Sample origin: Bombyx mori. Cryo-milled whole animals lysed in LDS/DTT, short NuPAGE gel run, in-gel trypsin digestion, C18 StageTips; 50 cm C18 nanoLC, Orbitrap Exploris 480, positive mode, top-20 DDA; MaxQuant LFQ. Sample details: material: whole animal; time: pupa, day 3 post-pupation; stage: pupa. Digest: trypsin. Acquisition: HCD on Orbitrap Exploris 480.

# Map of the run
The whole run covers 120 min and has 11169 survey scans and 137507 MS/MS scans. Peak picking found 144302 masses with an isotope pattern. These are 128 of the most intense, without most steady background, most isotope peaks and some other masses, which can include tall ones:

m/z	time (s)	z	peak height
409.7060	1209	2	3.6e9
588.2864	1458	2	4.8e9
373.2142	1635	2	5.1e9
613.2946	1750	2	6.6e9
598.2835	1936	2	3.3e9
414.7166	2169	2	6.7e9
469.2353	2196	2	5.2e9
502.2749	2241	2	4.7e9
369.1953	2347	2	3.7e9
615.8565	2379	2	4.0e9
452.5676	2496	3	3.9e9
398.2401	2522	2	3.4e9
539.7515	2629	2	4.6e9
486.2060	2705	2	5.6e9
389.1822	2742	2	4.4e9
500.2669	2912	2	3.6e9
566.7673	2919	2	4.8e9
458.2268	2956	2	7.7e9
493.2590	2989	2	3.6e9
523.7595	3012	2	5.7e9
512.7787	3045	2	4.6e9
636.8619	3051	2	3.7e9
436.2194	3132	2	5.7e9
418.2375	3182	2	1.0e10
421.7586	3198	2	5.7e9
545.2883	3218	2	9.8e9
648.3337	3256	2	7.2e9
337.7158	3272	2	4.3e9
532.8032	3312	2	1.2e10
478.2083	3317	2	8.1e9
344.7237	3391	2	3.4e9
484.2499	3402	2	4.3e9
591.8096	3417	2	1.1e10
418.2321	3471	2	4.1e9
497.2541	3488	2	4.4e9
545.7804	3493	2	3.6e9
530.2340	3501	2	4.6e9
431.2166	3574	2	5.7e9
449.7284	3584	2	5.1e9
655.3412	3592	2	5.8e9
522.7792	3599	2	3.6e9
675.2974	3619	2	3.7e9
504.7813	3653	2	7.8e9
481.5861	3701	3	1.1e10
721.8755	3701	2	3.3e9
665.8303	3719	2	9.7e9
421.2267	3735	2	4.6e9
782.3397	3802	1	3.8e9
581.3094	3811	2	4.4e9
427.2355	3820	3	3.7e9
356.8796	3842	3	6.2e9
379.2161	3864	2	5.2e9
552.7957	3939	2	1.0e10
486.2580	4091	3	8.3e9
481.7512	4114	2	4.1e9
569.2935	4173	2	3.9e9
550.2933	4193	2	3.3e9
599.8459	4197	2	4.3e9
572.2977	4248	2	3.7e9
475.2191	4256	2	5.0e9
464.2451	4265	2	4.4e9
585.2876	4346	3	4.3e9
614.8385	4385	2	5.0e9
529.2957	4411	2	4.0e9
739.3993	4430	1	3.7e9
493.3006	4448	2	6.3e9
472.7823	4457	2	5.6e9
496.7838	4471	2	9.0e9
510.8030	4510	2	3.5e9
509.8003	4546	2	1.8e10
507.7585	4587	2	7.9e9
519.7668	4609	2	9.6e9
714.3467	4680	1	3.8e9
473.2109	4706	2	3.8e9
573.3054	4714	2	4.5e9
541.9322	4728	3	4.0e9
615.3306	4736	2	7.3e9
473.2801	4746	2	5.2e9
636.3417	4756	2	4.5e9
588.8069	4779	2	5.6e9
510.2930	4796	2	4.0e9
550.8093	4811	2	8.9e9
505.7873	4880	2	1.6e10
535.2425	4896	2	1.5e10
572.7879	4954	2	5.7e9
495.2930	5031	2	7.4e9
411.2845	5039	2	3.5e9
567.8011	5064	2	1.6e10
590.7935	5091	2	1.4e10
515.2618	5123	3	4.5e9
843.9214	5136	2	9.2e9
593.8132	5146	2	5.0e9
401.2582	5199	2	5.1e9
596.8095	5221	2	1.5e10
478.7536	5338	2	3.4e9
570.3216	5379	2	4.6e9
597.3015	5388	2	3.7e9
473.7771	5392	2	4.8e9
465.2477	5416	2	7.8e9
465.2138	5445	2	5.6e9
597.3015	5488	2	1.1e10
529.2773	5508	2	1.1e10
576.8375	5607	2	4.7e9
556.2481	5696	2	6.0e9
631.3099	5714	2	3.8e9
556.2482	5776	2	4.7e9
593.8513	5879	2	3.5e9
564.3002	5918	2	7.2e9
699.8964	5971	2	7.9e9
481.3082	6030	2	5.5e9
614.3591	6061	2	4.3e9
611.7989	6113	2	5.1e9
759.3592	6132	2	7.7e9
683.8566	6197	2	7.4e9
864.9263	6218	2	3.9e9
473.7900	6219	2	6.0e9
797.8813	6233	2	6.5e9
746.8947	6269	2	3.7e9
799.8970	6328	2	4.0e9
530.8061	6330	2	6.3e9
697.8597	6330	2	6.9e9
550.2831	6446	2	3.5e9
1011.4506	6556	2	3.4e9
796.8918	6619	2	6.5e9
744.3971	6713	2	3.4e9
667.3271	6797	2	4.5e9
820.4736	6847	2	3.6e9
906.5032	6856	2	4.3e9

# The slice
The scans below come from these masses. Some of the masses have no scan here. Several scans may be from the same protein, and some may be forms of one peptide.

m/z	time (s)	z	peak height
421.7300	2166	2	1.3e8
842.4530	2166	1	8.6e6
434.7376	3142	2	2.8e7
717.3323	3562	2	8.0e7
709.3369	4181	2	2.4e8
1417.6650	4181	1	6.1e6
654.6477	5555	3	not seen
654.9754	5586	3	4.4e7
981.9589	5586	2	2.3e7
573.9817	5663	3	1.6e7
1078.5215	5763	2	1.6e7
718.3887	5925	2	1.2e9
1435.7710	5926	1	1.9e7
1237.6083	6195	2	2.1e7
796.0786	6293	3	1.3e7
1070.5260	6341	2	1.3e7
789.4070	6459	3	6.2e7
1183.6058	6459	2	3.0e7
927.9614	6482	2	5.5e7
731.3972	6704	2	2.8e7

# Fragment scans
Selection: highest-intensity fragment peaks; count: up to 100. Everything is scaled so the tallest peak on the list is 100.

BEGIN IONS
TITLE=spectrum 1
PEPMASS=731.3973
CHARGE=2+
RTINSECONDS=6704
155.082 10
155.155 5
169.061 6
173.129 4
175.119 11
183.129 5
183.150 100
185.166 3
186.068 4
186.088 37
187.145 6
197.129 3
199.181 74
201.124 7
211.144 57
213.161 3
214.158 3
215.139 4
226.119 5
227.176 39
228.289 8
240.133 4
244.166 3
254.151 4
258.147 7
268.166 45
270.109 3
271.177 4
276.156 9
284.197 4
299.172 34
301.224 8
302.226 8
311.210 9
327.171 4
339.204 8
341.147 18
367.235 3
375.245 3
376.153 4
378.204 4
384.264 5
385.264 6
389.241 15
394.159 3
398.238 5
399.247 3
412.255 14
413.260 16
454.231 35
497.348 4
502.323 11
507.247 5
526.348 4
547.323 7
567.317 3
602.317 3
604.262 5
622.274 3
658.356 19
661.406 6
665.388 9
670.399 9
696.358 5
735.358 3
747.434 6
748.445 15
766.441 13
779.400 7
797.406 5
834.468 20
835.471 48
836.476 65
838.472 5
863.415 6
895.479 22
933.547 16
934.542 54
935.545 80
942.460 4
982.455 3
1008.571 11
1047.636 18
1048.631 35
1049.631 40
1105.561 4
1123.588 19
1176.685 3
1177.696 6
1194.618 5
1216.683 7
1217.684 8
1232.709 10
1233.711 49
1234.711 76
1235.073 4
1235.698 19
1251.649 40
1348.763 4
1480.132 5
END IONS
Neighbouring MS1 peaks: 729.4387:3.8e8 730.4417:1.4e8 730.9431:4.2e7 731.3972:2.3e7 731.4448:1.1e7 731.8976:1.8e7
Sequences that fit: {"[Delta:H(2)C(2)]-LAGADIETYLLEK": "85%"}
From: Myosin heavy chain, muscle (A0A8R2LWM4)
Interpreted peaks: 183.150 a2+, 211.144 b2+, 258.147 y2-H2O+, 268.166 b3+, 276.156 y2+, 311.210 a4+, 339.204 b4+, 376.153 ETY-H2O internal, 378.204 TYL internal, 389.241 y3+, 394.159 ETY internal, 454.231 b5+, 502.323 y4+, 507.247 IETY internal, 567.317 b6+, 665.388 y5+, 696.358 b7+, 766.441 y6+, 779.400 b8-H2O+, 797.406 b8+, 895.479 y7+, 942.460 b9-H2O+, 1008.571 y8+, 1123.588 y9+, 1194.618 y10+, 1251.649 y11+

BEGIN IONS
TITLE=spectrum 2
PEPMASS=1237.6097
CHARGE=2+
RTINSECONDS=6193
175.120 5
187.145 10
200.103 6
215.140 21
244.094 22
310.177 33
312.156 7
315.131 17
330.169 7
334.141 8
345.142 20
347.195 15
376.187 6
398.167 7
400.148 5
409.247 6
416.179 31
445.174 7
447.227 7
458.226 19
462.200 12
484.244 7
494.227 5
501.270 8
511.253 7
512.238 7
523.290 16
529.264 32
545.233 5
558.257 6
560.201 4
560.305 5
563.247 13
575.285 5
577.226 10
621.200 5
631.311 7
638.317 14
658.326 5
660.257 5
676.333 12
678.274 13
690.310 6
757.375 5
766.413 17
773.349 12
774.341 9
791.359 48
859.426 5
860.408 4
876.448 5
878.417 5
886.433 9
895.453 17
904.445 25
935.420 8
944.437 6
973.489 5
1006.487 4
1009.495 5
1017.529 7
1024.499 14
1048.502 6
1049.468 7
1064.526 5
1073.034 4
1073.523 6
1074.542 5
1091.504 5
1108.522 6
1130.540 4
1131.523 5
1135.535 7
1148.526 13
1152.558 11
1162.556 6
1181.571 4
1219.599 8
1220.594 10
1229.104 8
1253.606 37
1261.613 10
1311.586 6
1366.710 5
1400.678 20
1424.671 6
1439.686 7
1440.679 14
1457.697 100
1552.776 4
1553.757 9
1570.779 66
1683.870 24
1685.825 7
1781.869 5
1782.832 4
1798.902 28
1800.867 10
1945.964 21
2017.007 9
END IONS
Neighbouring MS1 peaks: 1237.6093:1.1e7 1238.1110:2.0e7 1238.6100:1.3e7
Sequences that fit: {"ITDQAFDILGFTQEEKDNVYK": "50%", "LTDQAFDILGFTQEEKDNVYK": "50%"}
From: Myosin heavy chain, muscle (A0A8R2LWM4)
Interpreted peaks (top candidate): 187.145 a2+, 200.103 QA internal, 215.140 b2+, 244.094 DQ internal, 310.177 y2+, 312.156 b3-H2O+, 315.131 DQA internal, 330.169 b3+, 334.141 AFD internal, 345.142 TDQ internal, 376.187 FDI internal, 409.247 y3+, 416.179 TDQA internal, 447.227 AFDI internal, 458.226 b4+, 462.200 DQAF internal, 501.270 a5+, 511.253 b5-H2O+, 512.238 b5-NH3+, 523.290 y4+, 529.264 b5+, 638.317 y5+, 658.326 b6-H2O+, 676.333 b6+, 766.413 y6+, 773.349 b7-H2O+, 774.341 b7-NH3+, 791.359 b7+, 876.448 a8+, 886.433 b8-H2O+, 895.453 y7+, 904.445 b8+, 973.489 y16++, 1006.487 y8-H2O+, 1017.529 b9+, 1024.499 y8+, 1064.526 y18-NH3++, 1073.034 y18++, 1074.542 b10+, 1130.540 y19++, 1135.535 y9-NH3+, 1152.558 y9+, 1229.104 precursor-NH3++, 1253.606 y10+, 1400.678 y11+, 1439.686 y12-H2O+, 1440.679 y12-NH3+, 1457.697 y12+, 1552.776 y13-H2O+, 1553.757 y13-NH3+, 1570.779 y13+, 1683.870 y14+, 1781.869 y15-NH3+, 1798.902 y15+, 1945.964 y16+, 2017.007 y17+

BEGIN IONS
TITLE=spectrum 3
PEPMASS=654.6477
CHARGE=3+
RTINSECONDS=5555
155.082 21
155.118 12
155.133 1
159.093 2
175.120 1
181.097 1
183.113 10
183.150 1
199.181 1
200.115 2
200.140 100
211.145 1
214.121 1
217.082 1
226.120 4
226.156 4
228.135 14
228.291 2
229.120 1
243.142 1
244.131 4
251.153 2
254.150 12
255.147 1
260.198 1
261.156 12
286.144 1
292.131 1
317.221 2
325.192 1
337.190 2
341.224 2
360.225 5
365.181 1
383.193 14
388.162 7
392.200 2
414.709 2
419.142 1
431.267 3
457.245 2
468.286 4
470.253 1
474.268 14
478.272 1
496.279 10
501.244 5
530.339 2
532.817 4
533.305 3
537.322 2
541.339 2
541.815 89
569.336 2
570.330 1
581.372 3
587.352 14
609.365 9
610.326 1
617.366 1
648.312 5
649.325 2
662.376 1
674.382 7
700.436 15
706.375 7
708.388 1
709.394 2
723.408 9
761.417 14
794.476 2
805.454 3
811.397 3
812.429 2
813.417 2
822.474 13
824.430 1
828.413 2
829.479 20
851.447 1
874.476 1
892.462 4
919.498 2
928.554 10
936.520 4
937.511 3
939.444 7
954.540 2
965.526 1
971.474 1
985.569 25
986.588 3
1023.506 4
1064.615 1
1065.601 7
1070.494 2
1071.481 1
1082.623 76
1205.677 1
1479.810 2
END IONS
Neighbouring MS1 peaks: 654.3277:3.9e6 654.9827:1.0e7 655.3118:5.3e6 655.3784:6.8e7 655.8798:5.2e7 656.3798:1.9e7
Sequences that fit: {"SYHIFYQMMSGSVNGLK": "90%"}
From: Myosin heavy chain, muscle (A0A8R2LWM4)
Interpreted peaks: 260.198 y2+, 317.221 y3+, 388.162 b3+, 431.267 y4+, 501.244 b4+, 530.339 y5+, 617.366 y6+, 648.312 b5+, 674.382 y7+, 761.417 y8+, 811.397 b6+, 892.462 y9+, 939.444 b7+, 1023.506 y10+, 1070.494 b8+
Another precursor seems to contribute: NIPGVELLNVNK [z=2] - 228.135 b2+, 261.156 y2+, 325.192 b3+, 360.225 y3+, 474.268 y4+, 587.352 y5+, 610.326 b6+, 700.436 y6+, 723.408 b7+, 829.479 y7+, 928.554 y8+, 985.569 y9+, 1082.623 y10+

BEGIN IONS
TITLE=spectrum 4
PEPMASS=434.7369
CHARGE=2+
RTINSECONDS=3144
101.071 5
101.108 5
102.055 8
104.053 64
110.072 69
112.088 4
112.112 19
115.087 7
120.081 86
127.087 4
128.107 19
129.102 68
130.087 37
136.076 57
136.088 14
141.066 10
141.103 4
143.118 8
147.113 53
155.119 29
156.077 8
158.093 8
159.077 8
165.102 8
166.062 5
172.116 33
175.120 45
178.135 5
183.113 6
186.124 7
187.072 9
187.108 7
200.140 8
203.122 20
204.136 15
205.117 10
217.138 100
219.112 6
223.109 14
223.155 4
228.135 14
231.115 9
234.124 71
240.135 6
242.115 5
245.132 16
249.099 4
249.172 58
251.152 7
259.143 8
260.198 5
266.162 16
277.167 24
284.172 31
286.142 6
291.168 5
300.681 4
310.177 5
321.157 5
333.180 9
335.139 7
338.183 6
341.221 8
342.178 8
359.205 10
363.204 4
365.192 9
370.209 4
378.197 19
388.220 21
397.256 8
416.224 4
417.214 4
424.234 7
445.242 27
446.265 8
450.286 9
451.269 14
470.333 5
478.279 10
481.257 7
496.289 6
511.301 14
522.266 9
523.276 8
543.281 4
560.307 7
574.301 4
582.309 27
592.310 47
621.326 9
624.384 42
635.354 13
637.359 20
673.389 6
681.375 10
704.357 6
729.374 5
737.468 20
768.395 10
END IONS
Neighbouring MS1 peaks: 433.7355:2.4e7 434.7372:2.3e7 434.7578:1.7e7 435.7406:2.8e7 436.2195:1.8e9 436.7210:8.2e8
Sequences that fit: {"[Delta:H(2)C(2)]-IHFGPSGK": "85%"}
From: Myosin heavy chain, muscle (A0A8R2LWM4)
Interpreted peaks: 101.108 immonium K, 110.072 immonium H, 112.112 a1+, 120.081 immonium F, 129.102 y1-H2O+, 130.087 y1-NH3+, 147.113 y1+, 186.124 y2-H2O+, 187.108 y2-NH3+, 204.136 y2+, 242.115 GPS internal, 249.172 a2+, 277.167 b2+, 291.168 y3+, 333.180 b6++, 365.192 y7++, 370.209 y4-H2O+, 388.220 y4+, 424.234 b3+, 445.242 y5+, 481.257 b4+, 560.307 b5-H2O+, 574.301 y6-H2O+, 592.310 y6+, 704.357 b7-H2O+, 729.374 y7+

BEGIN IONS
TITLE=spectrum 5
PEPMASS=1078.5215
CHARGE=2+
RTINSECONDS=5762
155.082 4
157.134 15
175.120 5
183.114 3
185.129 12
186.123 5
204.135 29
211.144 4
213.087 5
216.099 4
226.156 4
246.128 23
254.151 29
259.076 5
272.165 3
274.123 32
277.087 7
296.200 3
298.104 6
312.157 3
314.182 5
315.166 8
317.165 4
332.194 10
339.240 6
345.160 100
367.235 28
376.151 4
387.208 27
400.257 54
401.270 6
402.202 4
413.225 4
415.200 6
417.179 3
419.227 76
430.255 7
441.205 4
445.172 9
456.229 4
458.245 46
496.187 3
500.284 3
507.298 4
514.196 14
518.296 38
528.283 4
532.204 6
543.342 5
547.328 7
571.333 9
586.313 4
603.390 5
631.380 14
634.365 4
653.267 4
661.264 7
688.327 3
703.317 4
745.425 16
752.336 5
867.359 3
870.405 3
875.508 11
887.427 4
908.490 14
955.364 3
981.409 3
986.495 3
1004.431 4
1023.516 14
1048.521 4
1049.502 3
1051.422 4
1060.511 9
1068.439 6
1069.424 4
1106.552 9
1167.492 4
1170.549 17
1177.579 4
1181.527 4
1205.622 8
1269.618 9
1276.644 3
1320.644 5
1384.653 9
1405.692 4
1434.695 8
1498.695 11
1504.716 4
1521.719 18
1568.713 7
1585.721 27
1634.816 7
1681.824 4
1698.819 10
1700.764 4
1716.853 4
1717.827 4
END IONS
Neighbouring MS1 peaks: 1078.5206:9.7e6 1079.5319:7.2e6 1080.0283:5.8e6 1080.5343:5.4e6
Sequences that fit: {"AIC[Carbamidomethyl]LLSNDVM[Oxidation]DYNIVSQGK": "99%"}
From: Myosin heavy chain, muscle (A0A8R2LWM4)
Interpreted peaks: 157.134 a2+, 185.129 b2+, 186.123 y2-H2O+, 204.135 y2+, 216.099 SQ internal, 246.128 IC[Carbamidomethyl]-CO internal, 274.123 IC[Carbamidomethyl] internal, 314.182 y3-H2O+, 315.166 y3-NH3+, 317.165 a3+, 332.194 y3+, 345.160 b3+, 387.208 IC[Carbamidomethyl]L internal, 402.202 y4-NH3+, 419.227 y4+, 458.245 b4+, 500.284 y5-H2O+, 518.296 y5+, 571.333 b5+, 631.380 y6+, 745.425 y7+, 870.405 b8-NH3+, 887.427 b8+, 908.490 y8+, 986.495 b9+, 1023.516 y9+, 1106.552 y10-CH4SO+, 1170.549 y10+, 1205.622 y11-CH4SO+, 1269.618 y11+, 1320.644 y12-CH4SO+, 1384.653 y12+, 1434.695 y13-CH4SO+, 1498.695 y13+, 1521.719 y14-CH4SO+, 1585.721 y14+, 1634.816 y15-CH4SO+, 1698.819 y15+
Another precursor seems to contribute: EM[Oxidation]YPDVEVNTDDEPVLFK [z=2] - 277.087 b2+, 603.390 y5+, 1177.579 y10+, 1276.644 y11+, 1405.692 y12+

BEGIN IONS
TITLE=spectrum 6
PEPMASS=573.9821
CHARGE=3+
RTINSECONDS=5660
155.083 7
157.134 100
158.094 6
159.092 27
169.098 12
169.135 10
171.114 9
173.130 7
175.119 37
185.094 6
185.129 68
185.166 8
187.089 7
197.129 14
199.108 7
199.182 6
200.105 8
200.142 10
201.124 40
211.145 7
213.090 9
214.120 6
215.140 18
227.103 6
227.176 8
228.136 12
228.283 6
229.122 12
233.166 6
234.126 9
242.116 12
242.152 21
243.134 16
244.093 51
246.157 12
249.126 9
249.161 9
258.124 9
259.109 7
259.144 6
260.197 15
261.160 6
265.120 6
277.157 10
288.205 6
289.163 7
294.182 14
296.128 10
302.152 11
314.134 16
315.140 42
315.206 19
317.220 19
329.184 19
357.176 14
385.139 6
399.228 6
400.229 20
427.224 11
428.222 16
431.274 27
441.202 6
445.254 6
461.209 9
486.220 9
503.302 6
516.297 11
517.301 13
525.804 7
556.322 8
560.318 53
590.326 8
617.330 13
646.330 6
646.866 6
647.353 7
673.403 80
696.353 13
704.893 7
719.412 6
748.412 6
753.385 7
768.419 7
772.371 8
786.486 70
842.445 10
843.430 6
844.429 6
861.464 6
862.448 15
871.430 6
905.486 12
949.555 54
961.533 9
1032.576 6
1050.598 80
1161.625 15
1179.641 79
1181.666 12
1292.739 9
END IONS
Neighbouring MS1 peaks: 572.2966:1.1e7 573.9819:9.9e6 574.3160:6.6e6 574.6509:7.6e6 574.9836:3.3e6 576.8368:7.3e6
Sequences that fit: {"LAGADIETYLLEK[Carbamidomethyl]AR": "90%"}
From: Myosin heavy chain, muscle (A0A8R2LWM4)
Interpreted peaks: 157.134 a2+, 158.094 y1-NH3+, 175.119 y1+, 185.129 b2+, 199.182 LL-CO internal, 200.105 AGA internal, 201.124 DI-CO internal, 215.140 IE-CO internal, 227.176 LL internal, 229.122 DI internal, 242.152 b3+, 243.134 IE internal, 244.093 GAD internal, 246.157 y2+, 249.161 YL-CO internal, 265.120 TY internal, 277.157 YL internal, 357.176 GADI internal, 428.222 b5+, 431.274 y3+, 525.804 y8++, 560.318 y4+, 590.326 y9++, 646.866 y10++, 673.403 y5+, 753.385 b8-H2O+, 768.419 y13++, 786.486 y6+, 949.555 y7+, 1032.576 y8-H2O+, 1050.598 y8+, 1161.625 y9-H2O+, 1179.641 y9+, 1292.739 y10+

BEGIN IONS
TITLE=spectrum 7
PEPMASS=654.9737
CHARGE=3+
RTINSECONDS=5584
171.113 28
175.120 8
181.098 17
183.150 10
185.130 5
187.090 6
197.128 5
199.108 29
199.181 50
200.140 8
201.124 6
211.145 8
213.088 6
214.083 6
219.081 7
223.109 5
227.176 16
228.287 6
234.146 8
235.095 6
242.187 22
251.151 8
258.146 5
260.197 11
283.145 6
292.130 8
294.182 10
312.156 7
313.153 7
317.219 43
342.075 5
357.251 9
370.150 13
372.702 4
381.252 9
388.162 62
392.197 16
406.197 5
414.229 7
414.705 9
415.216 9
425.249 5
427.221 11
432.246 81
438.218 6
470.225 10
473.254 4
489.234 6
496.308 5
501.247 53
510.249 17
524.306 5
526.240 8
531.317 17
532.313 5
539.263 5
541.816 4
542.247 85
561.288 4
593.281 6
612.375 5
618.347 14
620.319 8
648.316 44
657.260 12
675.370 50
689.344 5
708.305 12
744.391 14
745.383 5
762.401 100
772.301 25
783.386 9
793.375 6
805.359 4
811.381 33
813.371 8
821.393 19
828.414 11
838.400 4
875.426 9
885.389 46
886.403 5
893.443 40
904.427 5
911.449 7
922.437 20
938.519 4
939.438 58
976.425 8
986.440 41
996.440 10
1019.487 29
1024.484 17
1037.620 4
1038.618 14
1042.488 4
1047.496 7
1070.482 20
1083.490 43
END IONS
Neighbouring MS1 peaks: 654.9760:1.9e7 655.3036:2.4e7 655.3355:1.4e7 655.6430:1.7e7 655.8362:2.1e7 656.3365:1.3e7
Against scan 3, this peptide measures about 0.98 Da heavier. Recurring here: that scan's b3+, b4+, b5+, b6+, b7+, b8+, y2+ and y3+. Shifted by that mass: scan 3's y4+ to 432.246, y5+ to 531.317, y6+ to 618.347, y7+ to 675.370, y8+ to 762.401.
Sequences that fit: {"SYHIFYQMMSGSVN[Deamidated]GLK": "99%"}
From: Myosin heavy chain, muscle (A0A8R2LWM4)
Interpreted peaks: 171.113 GL internal, 219.081 MS internal, 223.109 a2+, 242.187 y2-H2O+, 251.151 HI internal, 260.197 y2+, 292.130 YQ internal, 317.219 y3+, 370.150 b3-H2O+, 372.702 y8-H2O++, 388.162 b3+, 406.197 b6++, 415.216 y4-NH3+, 432.246 y4+, 438.218 y9-H2O++, 470.225 b7++, 473.254 a4+, 501.247 b4+, 531.317 y5+, 561.288 YHIF internal, 618.347 y6+, 620.319 a5+, 648.316 b5+, 675.370 y7+, 744.391 y8-H2O+, 762.401 y8+, 783.386 a6+, 793.375 b6-H2O+, 811.381 b6+, 875.426 y9-H2O+, 893.443 y9+, 911.449 a7+, 939.438 b7+, 1024.484 y10+, 1042.488 a8+, 1070.482 b8+

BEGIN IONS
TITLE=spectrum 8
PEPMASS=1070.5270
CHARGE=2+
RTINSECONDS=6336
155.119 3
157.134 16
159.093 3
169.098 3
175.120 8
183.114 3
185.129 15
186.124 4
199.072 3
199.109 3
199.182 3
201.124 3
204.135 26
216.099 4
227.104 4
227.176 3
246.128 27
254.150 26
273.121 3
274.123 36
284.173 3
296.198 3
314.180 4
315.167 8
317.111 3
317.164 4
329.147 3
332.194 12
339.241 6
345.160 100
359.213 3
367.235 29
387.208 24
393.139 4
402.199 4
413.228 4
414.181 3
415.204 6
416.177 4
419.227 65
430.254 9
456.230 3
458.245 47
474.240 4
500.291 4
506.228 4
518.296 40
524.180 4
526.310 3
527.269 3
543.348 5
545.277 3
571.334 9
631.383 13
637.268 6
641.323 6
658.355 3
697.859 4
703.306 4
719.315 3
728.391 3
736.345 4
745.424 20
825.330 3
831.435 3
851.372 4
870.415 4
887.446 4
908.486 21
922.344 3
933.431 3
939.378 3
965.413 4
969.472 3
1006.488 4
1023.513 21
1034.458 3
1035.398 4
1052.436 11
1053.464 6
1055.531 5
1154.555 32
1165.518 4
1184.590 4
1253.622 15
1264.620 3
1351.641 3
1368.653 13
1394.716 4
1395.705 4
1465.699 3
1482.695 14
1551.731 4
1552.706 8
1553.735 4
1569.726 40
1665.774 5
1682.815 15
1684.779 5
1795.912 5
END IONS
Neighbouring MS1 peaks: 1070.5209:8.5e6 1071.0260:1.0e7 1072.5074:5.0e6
Against scan 5, this peptide measures about 15.99 Da lighter. Recurring here: scan 5's y2+, y3+, y4+, y5+, y6+, y7+, y8+ and y9+. Shifted by that mass: that scan's y10+ to 1154.555, y11+ to 1253.622, y12+ to 1368.653, y13+ to 1482.695, y14+ to 1569.726.
Sequences that fit: {"AIC[Carbamidomethyl]LLSNDVMDYNIVSQGK": "99%"}
From: Myosin heavy chain, muscle (A0A8R2LWM4)
Interpreted peaks: 157.134 a2+, 183.114 LS-H2O internal, 185.129 b2+, 186.124 y2-H2O+, 199.182 LL-CO internal, 201.124 LS internal, 204.135 y2+, 216.099 SQ internal, 227.176 LL internal, 246.128 IC[Carbamidomethyl]-CO internal, 273.121 SQG internal, 274.123 IC[Carbamidomethyl] internal, 315.167 y3-NH3+, 317.111 SND internal, 317.164 a3+, 329.147 NDV internal, 332.194 y3+, 345.160 b3+, 387.208 IC[Carbamidomethyl]L internal, 393.139 DYN internal, 402.199 y4-NH3+, 416.177 SNDV internal, 419.227 y4+, 458.245 b4+, 474.240 C[Carbamidomethyl]LLS internal, 500.291 IC[Carbamidomethyl]LL internal, 506.228 DYNI internal, 518.296 y5+, 524.180 MDYN internal, 571.334 b5+, 631.383 y6+, 728.391 y7-NH3+, 745.424 y7+, 908.486 y8+, 969.472 b9-NH3+, 1006.488 y9-NH3+, 1023.513 y9+, 1154.555 y10+, 1253.622 y11+, 1368.653 y12+, 1482.695 y13+, 1551.731 y14-H2O+, 1552.706 y14-NH3+, 1569.726 y14+, 1665.774 y15-NH3+, 1682.815 y15+, 1795.912 y16+

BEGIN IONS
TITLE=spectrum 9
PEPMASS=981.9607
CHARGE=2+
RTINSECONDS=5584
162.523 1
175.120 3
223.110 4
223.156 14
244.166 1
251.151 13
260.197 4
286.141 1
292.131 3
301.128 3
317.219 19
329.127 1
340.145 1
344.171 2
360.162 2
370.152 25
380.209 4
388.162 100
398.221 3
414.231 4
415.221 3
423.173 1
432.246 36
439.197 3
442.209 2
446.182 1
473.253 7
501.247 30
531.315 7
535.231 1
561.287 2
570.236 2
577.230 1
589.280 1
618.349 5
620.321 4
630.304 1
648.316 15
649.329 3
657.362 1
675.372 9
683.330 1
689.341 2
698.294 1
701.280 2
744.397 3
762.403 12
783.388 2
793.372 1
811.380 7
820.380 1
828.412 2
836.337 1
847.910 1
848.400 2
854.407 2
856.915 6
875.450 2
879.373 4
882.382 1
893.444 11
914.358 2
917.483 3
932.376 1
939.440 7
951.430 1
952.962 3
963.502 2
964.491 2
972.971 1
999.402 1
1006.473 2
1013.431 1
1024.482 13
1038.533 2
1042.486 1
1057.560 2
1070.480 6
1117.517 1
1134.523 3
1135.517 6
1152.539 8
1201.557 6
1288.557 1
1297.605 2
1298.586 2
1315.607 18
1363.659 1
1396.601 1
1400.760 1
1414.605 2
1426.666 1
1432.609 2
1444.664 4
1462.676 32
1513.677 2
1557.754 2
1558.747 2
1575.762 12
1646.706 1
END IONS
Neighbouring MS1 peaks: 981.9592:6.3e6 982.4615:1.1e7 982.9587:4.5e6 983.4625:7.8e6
Same neutral mass as scan 7, in a different charge state and at about the same time. Recurring here: that scan's y3+, y4+, y5+, y6+, y7+, y8+, y9+ and y10+.
Sequences that fit: {"SYHIFYQMMSGSVN[Deamidated]GLK": "99%"}
From: Myosin heavy chain, muscle (A0A8R2LWM4)
Interpreted peaks: 223.110 a2+, 223.156 HI-CO internal, 251.151 HI internal, 260.197 y2+, 286.141 N[Deamidated]GL internal, 292.131 YQ internal, 301.128 YH internal, 317.219 y3+, 370.152 b3-H2O+, 388.162 b3+, 398.221 HIF internal, 415.221 y4-NH3+, 423.173 YQM internal, 432.246 y4+, 439.197 FYQ internal, 473.253 a4+, 501.247 b4+, 531.315 y5+, 561.287 YHIF internal, 570.236 FYQM internal, 618.349 y6+, 620.321 a5+, 630.304 b5-H2O+, 648.316 b5+, 657.362 y7-H2O+, 675.372 y7+, 744.397 y8-H2O+, 762.403 y8+, 783.388 a6+, 793.372 b6-H2O+, 811.380 b6+, 847.910 y15-H2O++, 848.400 y15-NH3++, 856.915 y15++, 893.444 y9+, 939.440 b7+, 1006.473 y10-H2O+, 1024.482 y10+, 1042.486 a8+, 1070.480 b8+, 1134.523 y11-H2O+, 1135.517 y11-NH3+, 1152.539 y11+, 1288.557 b10+, 1297.605 y12-H2O+, 1298.586 y12-NH3+, 1315.607 y12+, 1414.605 b12-H2O+, 1432.609 b12+, 1444.664 y13-H2O+, 1462.676 y13+, 1513.677 b13-H2O+, 1557.754 y14-H2O+, 1558.747 y14-NH3+, 1575.762 y14+, 1646.706 b14+

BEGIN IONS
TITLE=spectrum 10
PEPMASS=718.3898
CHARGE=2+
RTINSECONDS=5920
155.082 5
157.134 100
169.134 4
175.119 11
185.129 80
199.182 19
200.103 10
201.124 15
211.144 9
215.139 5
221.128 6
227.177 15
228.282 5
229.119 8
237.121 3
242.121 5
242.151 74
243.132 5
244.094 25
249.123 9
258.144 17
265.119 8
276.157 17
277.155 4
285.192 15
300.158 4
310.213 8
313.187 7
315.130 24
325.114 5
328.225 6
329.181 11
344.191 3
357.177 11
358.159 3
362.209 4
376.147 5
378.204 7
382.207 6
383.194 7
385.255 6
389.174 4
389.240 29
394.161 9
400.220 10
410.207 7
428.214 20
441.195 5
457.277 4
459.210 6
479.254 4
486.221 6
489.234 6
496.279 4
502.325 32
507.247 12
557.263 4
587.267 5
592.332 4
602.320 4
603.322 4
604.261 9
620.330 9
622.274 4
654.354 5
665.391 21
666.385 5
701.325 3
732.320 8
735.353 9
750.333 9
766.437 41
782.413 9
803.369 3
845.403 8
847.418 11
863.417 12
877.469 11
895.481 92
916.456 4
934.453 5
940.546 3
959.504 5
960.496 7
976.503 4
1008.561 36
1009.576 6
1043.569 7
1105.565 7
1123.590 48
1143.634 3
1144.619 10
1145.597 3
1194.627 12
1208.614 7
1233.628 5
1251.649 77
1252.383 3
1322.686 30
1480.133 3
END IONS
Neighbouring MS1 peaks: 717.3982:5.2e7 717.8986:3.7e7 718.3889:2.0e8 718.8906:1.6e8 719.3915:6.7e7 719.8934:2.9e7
Against scan 1, this peptide measures about 26.01 Da lighter. Recurring here: scan 1's y4+, y5+, y6+, y7+, y8+, y9+, y10+ and y11+. Shifted by that mass: that scan's b2+ to 185.129, b3+ to 242.151, b4+ to 313.187, b5+ to 428.214.
Sequences that fit: {"LAGADIETYLLEK": "99%"}
From: Myosin heavy chain, muscle (A0A8R2LWM4)
Interpreted peaks: 157.134 a2+, 185.129 b2+, 199.182 LL-CO internal, 200.103 AGA internal, 201.124 DI-CO internal, 215.139 IE-CO internal, 227.177 LL internal, 229.119 DI internal, 242.151 b3+, 243.132 IE internal, 244.094 GAD internal, 258.144 y2-H2O+, 265.119 TY internal, 276.157 y2+, 277.155 YL internal, 285.192 a4+, 300.158 ADI internal, 313.187 b4+, 315.130 AGAD internal, 357.177 GADI internal, 358.159 DIE internal, 378.204 TYL internal, 389.240 y3+, 394.161 ETY internal, 400.220 a5+, 410.207 b5-H2O+, 428.214 b5+, 459.210 DIET internal, 502.325 y4+, 507.247 IETY internal, 665.391 y5+, 766.437 y6+, 877.469 y7-H2O+, 895.481 y7+, 934.453 b9+, 1008.561 y8+, 1123.590 y9+, 1194.627 y10+, 1233.628 y11-H2O+, 1251.649 y11+, 1322.686 y12+

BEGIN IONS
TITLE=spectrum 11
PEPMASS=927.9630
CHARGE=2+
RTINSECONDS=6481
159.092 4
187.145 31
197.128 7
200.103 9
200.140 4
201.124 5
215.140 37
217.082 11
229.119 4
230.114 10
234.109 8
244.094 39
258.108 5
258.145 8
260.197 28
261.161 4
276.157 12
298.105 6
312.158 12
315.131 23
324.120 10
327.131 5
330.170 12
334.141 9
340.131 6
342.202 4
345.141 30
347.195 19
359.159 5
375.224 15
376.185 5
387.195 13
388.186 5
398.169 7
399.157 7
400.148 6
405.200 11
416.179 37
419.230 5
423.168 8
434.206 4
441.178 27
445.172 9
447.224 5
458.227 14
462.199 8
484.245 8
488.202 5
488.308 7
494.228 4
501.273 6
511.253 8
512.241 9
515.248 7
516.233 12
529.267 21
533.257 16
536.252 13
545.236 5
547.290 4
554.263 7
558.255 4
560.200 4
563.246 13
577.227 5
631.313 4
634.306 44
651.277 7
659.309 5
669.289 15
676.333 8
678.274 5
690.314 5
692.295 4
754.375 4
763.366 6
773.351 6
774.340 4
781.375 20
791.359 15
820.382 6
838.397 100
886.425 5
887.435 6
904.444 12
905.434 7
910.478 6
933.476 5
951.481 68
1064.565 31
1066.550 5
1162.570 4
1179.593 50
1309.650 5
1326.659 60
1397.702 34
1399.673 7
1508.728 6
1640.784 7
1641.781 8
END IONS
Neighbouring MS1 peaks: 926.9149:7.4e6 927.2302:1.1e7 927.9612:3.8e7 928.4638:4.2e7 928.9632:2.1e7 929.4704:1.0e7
Sequences that fit: {"ITDQAFDILGFTQEEK": "50%", "LTDQAFDILGFTQEEK": "50%"}
From: Myosin heavy chain, muscle (A0A8R2LWM4)
Interpreted peaks (top candidate): 187.145 a2+, 197.128 b2-H2O+, 200.103 QA internal, 201.124 DI-CO internal, 215.140 b2+, 217.082 TD internal, 229.119 DI internal, 230.114 TQ internal, 244.094 DQ internal, 258.108 QE internal, 258.145 y2-H2O+, 276.157 y2+, 312.158 b3-H2O+, 315.131 DQA internal, 327.131 TDQ-H2O internal, 330.170 b3+, 334.141 AFD internal, 342.202 DIL internal, 345.141 TDQ internal, 359.159 TQE internal, 376.185 FDI internal, 405.200 y3+, 416.179 TDQA internal, 419.230 LGFT internal, 434.206 GFTQ internal, 447.224 AFDI internal, 458.227 b4+, 462.199 DQAF internal, 488.202 TQEE internal, 511.253 b5-H2O+, 512.241 b5-NH3+, 515.248 y4-H2O+, 516.233 y4-NH3+, 529.267 b5+, 533.257 y4+, 634.306 y5+, 659.309 b6-NH3+, 676.333 b6+, 754.375 y13-H2O++, 763.366 a7+, 773.351 b7-H2O+, 774.340 b7-NH3+, 781.375 y6+, 791.359 b7+, 820.382 y7-H2O+, 838.397 y7+, 904.444 b8+, 933.476 y8-H2O+, 951.481 y8+, 1064.565 y9+, 1162.570 y10-NH3+, 1179.593 y10+, 1326.659 y11+, 1397.702 y12+, 1508.728 y13-NH3+, 1640.784 y14+, 1641.781 y14+ isotope

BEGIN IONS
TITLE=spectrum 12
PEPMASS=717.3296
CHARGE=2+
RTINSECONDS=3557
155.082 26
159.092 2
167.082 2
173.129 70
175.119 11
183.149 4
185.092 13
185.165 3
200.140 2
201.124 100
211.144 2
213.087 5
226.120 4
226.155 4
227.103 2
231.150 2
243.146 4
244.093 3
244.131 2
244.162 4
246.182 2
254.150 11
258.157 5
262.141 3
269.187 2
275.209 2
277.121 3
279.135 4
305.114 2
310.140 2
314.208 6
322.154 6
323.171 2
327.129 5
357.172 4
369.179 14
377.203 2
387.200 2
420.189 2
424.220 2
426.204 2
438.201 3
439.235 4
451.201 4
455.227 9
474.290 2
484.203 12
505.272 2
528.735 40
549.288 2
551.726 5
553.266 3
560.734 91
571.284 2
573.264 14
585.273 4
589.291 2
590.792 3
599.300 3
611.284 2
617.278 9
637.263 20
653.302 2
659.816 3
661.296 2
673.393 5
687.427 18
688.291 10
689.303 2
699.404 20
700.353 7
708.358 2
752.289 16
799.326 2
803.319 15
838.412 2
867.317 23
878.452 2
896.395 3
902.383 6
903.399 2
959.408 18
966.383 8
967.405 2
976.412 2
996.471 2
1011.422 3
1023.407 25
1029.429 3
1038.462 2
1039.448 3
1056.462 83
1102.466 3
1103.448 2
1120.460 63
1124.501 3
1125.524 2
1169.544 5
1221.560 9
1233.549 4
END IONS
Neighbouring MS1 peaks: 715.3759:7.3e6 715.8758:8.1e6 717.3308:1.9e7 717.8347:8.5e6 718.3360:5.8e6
Sequences that fit: {"TVIPGVDDGEEM[Oxidation]R": "90%"}
From: Myosin heavy chain, muscle (A0A8R2LWM4)
Interpreted peaks: 155.082 PG internal, 173.129 a2+, 175.119 y1+, 183.149 IP-CO internal, 201.124 b2+, 211.144 IP internal, 254.150 PGV internal, 258.157 y2-CH4SO+, 314.208 b3+, 322.154 y2+, 369.179 PGVD internal, 387.200 y3-CH4SO+, 451.201 y3+, 484.203 PGVDD internal, 528.735 y10-CH4SO++, 551.726 y10-H2O++, 560.734 y10++, 573.264 y5-CH4SO+, 585.273 y11-CH4SO++, 617.278 y11++, 637.263 y5+, 688.291 y6-CH4SO+, 752.289 y6+, 803.319 y7-CH4SO+, 867.317 y7+, 902.383 y8-CH4SO+, 959.408 y9-CH4SO+, 966.383 y8+, 1023.407 y9+, 1056.462 y10-CH4SO+, 1120.460 y10+, 1169.544 y11-CH4SO+, 1233.549 y11+

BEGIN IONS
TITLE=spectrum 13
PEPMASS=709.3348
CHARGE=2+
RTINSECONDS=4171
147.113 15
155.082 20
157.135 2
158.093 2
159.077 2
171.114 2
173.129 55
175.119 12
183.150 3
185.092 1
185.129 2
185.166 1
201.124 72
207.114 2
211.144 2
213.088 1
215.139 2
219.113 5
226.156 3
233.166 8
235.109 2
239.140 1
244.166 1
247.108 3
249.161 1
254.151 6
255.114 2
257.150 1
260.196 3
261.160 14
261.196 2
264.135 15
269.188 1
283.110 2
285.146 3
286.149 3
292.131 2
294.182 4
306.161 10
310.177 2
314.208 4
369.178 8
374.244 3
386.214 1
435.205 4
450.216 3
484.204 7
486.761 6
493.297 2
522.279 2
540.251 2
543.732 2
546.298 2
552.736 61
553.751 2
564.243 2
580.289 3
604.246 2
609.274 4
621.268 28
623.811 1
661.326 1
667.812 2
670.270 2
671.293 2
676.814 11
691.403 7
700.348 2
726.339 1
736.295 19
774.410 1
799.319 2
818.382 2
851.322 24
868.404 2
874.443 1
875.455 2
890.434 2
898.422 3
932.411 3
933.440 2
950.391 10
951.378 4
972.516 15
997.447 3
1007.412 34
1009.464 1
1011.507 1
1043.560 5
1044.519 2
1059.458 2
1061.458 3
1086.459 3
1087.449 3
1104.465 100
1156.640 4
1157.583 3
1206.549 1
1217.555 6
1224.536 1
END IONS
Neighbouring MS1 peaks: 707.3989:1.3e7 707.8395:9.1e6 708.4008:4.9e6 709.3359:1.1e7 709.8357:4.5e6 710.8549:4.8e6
Against scan 12, this peptide measures about 15.99 Da lighter. Shared peaks include scan 12's b2+, b3+ and y1+. Shifted by that mass: scan 12's y2+ to 306.161, y3+ to 435.205, y5+ to 621.268, y6+ to 736.295, y7+ to 851.322.
Sequences that fit: {"TVIPGVDDGEEMR": "99%"}
From: Myosin heavy chain, muscle (A0A8R2LWM4)
Interpreted peaks: 155.082 PG internal, 158.093 y1-NH3+, 173.129 a2+, 175.119 y1+, 183.150 IP-CO internal, 201.124 b2+, 211.144 IP internal, 254.151 PGV internal, 306.161 y2+, 314.208 b3+, 369.178 PGVD internal, 435.205 y3+, 484.204 PGVDD internal, 543.732 y10-H2O++, 552.736 y10++, 564.243 y4+, 604.246 y5-NH3+, 609.274 y11++, 621.268 y5+, 736.295 y6+, 851.322 y7+, 950.391 y8+, 1007.412 y9+, 1086.459 y10-H2O+, 1104.465 y10+, 1217.555 y11+

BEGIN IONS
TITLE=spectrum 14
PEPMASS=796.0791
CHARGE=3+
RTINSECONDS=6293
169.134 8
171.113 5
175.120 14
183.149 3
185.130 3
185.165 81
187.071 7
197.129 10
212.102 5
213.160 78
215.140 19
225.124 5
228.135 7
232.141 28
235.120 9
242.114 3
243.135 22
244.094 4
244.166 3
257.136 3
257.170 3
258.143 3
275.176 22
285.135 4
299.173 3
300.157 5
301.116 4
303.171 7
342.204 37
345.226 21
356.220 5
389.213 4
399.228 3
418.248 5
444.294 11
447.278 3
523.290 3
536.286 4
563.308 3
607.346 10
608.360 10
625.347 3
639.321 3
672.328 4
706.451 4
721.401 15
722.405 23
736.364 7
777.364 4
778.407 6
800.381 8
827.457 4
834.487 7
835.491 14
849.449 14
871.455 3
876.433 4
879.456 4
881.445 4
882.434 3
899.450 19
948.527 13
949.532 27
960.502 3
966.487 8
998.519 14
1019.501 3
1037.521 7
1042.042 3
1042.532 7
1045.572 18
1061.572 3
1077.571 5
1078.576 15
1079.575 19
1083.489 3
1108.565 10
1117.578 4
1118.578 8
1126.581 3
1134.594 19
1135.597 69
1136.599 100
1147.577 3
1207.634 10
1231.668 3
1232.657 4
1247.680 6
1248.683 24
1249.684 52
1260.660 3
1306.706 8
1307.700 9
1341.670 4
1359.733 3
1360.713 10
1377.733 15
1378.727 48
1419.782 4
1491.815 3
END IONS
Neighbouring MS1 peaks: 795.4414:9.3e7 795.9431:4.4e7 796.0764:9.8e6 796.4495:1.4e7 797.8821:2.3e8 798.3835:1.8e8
Sequences that fit: {"[Acetyl]-KGSLEDQVVQTNPVLEAFGNAK": "35%"}
From: Myosin heavy chain, muscle (A0A8R2LWM4), if the peptide is right
Interpreted peaks: 171.113 b1+, 228.135 b2+, 389.213 y4+, 523.290 y10++, 536.286 y5+, 672.328 b6+, 736.364 y7+, 800.381 b7+, 849.449 y8+, 871.455 a8+, 881.445 b8-H2O+, 899.450 b8+, 948.527 y9+, 998.519 b9+, 1045.572 y10+, 1108.565 y21++, 1126.581 b10+, 1260.660 y12+, 1341.670 b12+

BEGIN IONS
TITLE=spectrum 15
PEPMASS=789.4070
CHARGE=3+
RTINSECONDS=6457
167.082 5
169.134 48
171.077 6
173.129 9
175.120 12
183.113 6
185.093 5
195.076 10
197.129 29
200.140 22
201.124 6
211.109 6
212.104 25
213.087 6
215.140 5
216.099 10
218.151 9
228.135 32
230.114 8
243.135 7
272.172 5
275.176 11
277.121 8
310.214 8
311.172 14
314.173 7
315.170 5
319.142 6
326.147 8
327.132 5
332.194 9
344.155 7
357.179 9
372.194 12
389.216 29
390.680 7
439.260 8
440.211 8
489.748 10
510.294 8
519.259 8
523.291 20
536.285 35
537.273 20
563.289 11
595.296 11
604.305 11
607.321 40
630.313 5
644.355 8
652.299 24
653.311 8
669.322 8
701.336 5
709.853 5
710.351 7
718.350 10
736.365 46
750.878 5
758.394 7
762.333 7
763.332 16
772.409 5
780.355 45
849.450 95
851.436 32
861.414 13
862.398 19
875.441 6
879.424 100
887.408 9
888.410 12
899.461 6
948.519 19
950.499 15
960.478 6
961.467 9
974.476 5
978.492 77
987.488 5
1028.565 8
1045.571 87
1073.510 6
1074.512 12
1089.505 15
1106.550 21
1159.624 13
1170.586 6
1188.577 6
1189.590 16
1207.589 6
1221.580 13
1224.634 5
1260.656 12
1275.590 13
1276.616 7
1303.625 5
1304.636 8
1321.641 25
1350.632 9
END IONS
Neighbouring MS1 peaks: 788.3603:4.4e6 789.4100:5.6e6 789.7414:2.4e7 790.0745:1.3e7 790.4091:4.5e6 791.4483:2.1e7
Sequences that fit: {"KGSLEDQVVQTNPVLEAFGNAK and a sodium ion in place of a proton (+21.982 Da), position not fixed by the fragments": "90%"}
From: Myosin heavy chain, muscle (A0A8R2LWM4)
Interpreted peaks: 169.134 PV-CO internal, 197.129 PV internal, 200.140 y2-H2O+, 201.124 y2-NH3+, 212.104 NP internal, 215.140 LE-CO internal, 216.099 TN internal, 218.151 y2+, 228.135 QV internal, 230.114 QT internal, 243.135 LE internal, 310.214 PVL internal, 311.172 NPV internal, 314.173 LEA internal, 315.170 y3-NH3+, 319.142 FGN internal, 326.147 QTN-H2O internal, 332.194 y3+, 344.155 QTN internal, 372.194 y4-NH3+, 389.216 y4+, 390.680 b7++, 439.260 PVLE internal, 440.211 b8++, 489.748 b9++, 510.294 PVLEA internal, 519.259 b5-H2O+, 523.291 y10++, 536.285 y5+, 537.273 b5+, 595.296 b11-H2O++, 604.305 b11++, 607.321 y6+, 652.299 b6+, 701.336 b13-NH3++, 709.853 b13++, 710.351 b13++ isotope, 718.350 y7-H2O+, 736.365 y7+, 750.878 b14-NH3++, 763.332 b7-NH3+, 780.355 b7+, 849.450 y8+, 861.414 b8-H2O+, 862.398 b8-NH3+, 879.424 b8+, 948.519 y9+, 950.499 a9+, 960.478 b9-H2O+, 961.467 b9-NH3+, 978.492 b9+, 1045.571 y10+, 1106.550 b10+, 1159.624 y11+, 1189.590 b11-H2O+, 1207.589 b11+, 1260.656 y12+, 1303.625 b12-H2O+, 1321.641 b12+

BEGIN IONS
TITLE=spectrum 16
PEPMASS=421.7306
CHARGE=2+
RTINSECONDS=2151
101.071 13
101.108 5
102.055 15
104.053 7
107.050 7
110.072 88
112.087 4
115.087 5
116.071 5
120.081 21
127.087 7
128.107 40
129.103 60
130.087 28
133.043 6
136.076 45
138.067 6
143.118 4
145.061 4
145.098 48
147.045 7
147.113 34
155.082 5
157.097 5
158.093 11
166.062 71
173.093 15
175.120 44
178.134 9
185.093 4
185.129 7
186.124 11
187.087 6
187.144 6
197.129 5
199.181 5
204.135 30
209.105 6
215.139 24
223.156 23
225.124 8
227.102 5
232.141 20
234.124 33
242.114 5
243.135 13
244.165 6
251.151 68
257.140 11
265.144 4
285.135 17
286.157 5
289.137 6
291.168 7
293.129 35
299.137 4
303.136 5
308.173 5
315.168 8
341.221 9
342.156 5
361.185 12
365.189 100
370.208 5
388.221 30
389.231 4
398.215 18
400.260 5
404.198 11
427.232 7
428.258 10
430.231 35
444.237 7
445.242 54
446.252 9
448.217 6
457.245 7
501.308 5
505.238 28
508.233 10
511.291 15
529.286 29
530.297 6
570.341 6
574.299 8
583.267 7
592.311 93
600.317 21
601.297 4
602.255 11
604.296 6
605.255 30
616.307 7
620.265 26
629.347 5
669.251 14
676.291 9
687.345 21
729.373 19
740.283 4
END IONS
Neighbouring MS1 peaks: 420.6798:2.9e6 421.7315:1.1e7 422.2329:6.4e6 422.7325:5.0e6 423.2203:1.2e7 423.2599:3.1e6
Against scan 4, the neutral mass is about 26.01 Da lighter. Recurring here: scan 4's y1+, y2+, y3+, y4+, y5+, y6+, y7+ and y7++. Shifted by that mass: scan 4's b2+ to 251.151.
Sequences that fit: {"IHFGPSGK": "99%"}
From: Myosin heavy chain, muscle (A0A8R2LWM4)
Interpreted peaks: 101.108 immonium K, 110.072 immonium H, 120.081 immonium F, 129.103 y1-H2O+, 130.087 y1-NH3+, 147.113 y1+, 204.135 y2+, 223.156 a2+, 242.114 GPS internal, 251.151 b2+, 291.168 y3+, 299.137 GPSG internal, 342.156 HFG internal, 365.189 y7++, 370.208 y4-H2O+, 388.221 y4+, 427.232 y5-H2O+, 445.242 y5+, 574.299 y6-H2O+, 592.311 y6+, 729.373 y7+
Another precursor seems to contribute: KGEITIDGSEGR [z=3] - 175.120 y1+, 186.124 b2+, 232.141 y2+, 315.168 b3+, 361.185 y3+, 448.217 y4+, 505.238 y5+, 620.265 y6+

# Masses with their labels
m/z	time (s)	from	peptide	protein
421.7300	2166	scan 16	IHFGPSGK	Myosin heavy chain, muscle (A0A8R2LWM4)
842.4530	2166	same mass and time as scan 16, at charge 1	IHFGPSGK	Myosin heavy chain, muscle (A0A8R2LWM4)
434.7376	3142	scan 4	[Delta:H(2)C(2)]-IHFGPSGK	Myosin heavy chain, muscle (A0A8R2LWM4)
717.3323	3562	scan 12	TVIPGVDDGEEM[Oxidation]R	Myosin heavy chain, muscle (A0A8R2LWM4)
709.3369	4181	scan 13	TVIPGVDDGEEMR	Myosin heavy chain, muscle (A0A8R2LWM4)
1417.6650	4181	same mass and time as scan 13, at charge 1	TVIPGVDDGEEMR	Myosin heavy chain, muscle (A0A8R2LWM4)
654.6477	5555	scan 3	SYHIFYQMMSGSVNGLK	Myosin heavy chain, muscle (A0A8R2LWM4)
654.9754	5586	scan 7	SYHIFYQMMSGSVN[Deamidated]GLK	Myosin heavy chain, muscle (A0A8R2LWM4)
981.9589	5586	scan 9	SYHIFYQMMSGSVN[Deamidated]GLK	Myosin heavy chain, muscle (A0A8R2LWM4)
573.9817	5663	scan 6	LAGADIETYLLEK[Carbamidomethyl]AR	Myosin heavy chain, muscle (A0A8R2LWM4)
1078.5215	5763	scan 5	AIC[Carbamidomethyl]LLSNDVM[Oxidation]DYNIVSQGK	Myosin heavy chain, muscle (A0A8R2LWM4)
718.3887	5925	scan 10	LAGADIETYLLEK	Myosin heavy chain, muscle (A0A8R2LWM4)
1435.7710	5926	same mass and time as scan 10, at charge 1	LAGADIETYLLEK	Myosin heavy chain, muscle (A0A8R2LWM4)
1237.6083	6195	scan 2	ITDQAFDILGFTQEEKDNVYK (I or L uncertain)	Myosin heavy chain, muscle (A0A8R2LWM4)
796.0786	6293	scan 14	[Acetyl]-KGSLEDQVVQTNPVLEAFGNAK (only a guess)	Myosin heavy chain, muscle (A0A8R2LWM4), if the peptide is right
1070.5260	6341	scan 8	AIC[Carbamidomethyl]LLSNDVMDYNIVSQGK	Myosin heavy chain, muscle (A0A8R2LWM4)
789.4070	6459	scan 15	KGSLEDQVVQTNPVLEAFGNAK with a sodium ion in place of a proton (+21.982 Da) (unlocalised)	Myosin heavy chain, muscle (A0A8R2LWM4)
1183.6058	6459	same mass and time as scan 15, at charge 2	KGSLEDQVVQTNPVLEAFGNAK, carrying a sodium ion in place of a proton (+21.982 Da) at an undetermined site	Myosin heavy chain, muscle (A0A8R2LWM4)
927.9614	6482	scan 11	ITDQAFDILGFTQEEK (I or L uncertain)	Myosin heavy chain, muscle (A0A8R2LWM4)
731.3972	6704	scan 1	[Delta:H(2)C(2)]-LAGADIETYLLEK	Myosin heavy chain, muscle (A0A8R2LWM4)

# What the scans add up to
- Scans 1, 2, 3, 4, 5, 6, 7, 8, 9, 10, 11, 12, 13, 15 and 16: 9 peptides of Myosin heavy chain, muscle (A0A8R2LWM4). These scans cover residues 213-234, 250-272 and 282-351 of its 1965 residues. Scan 14 may belong here too.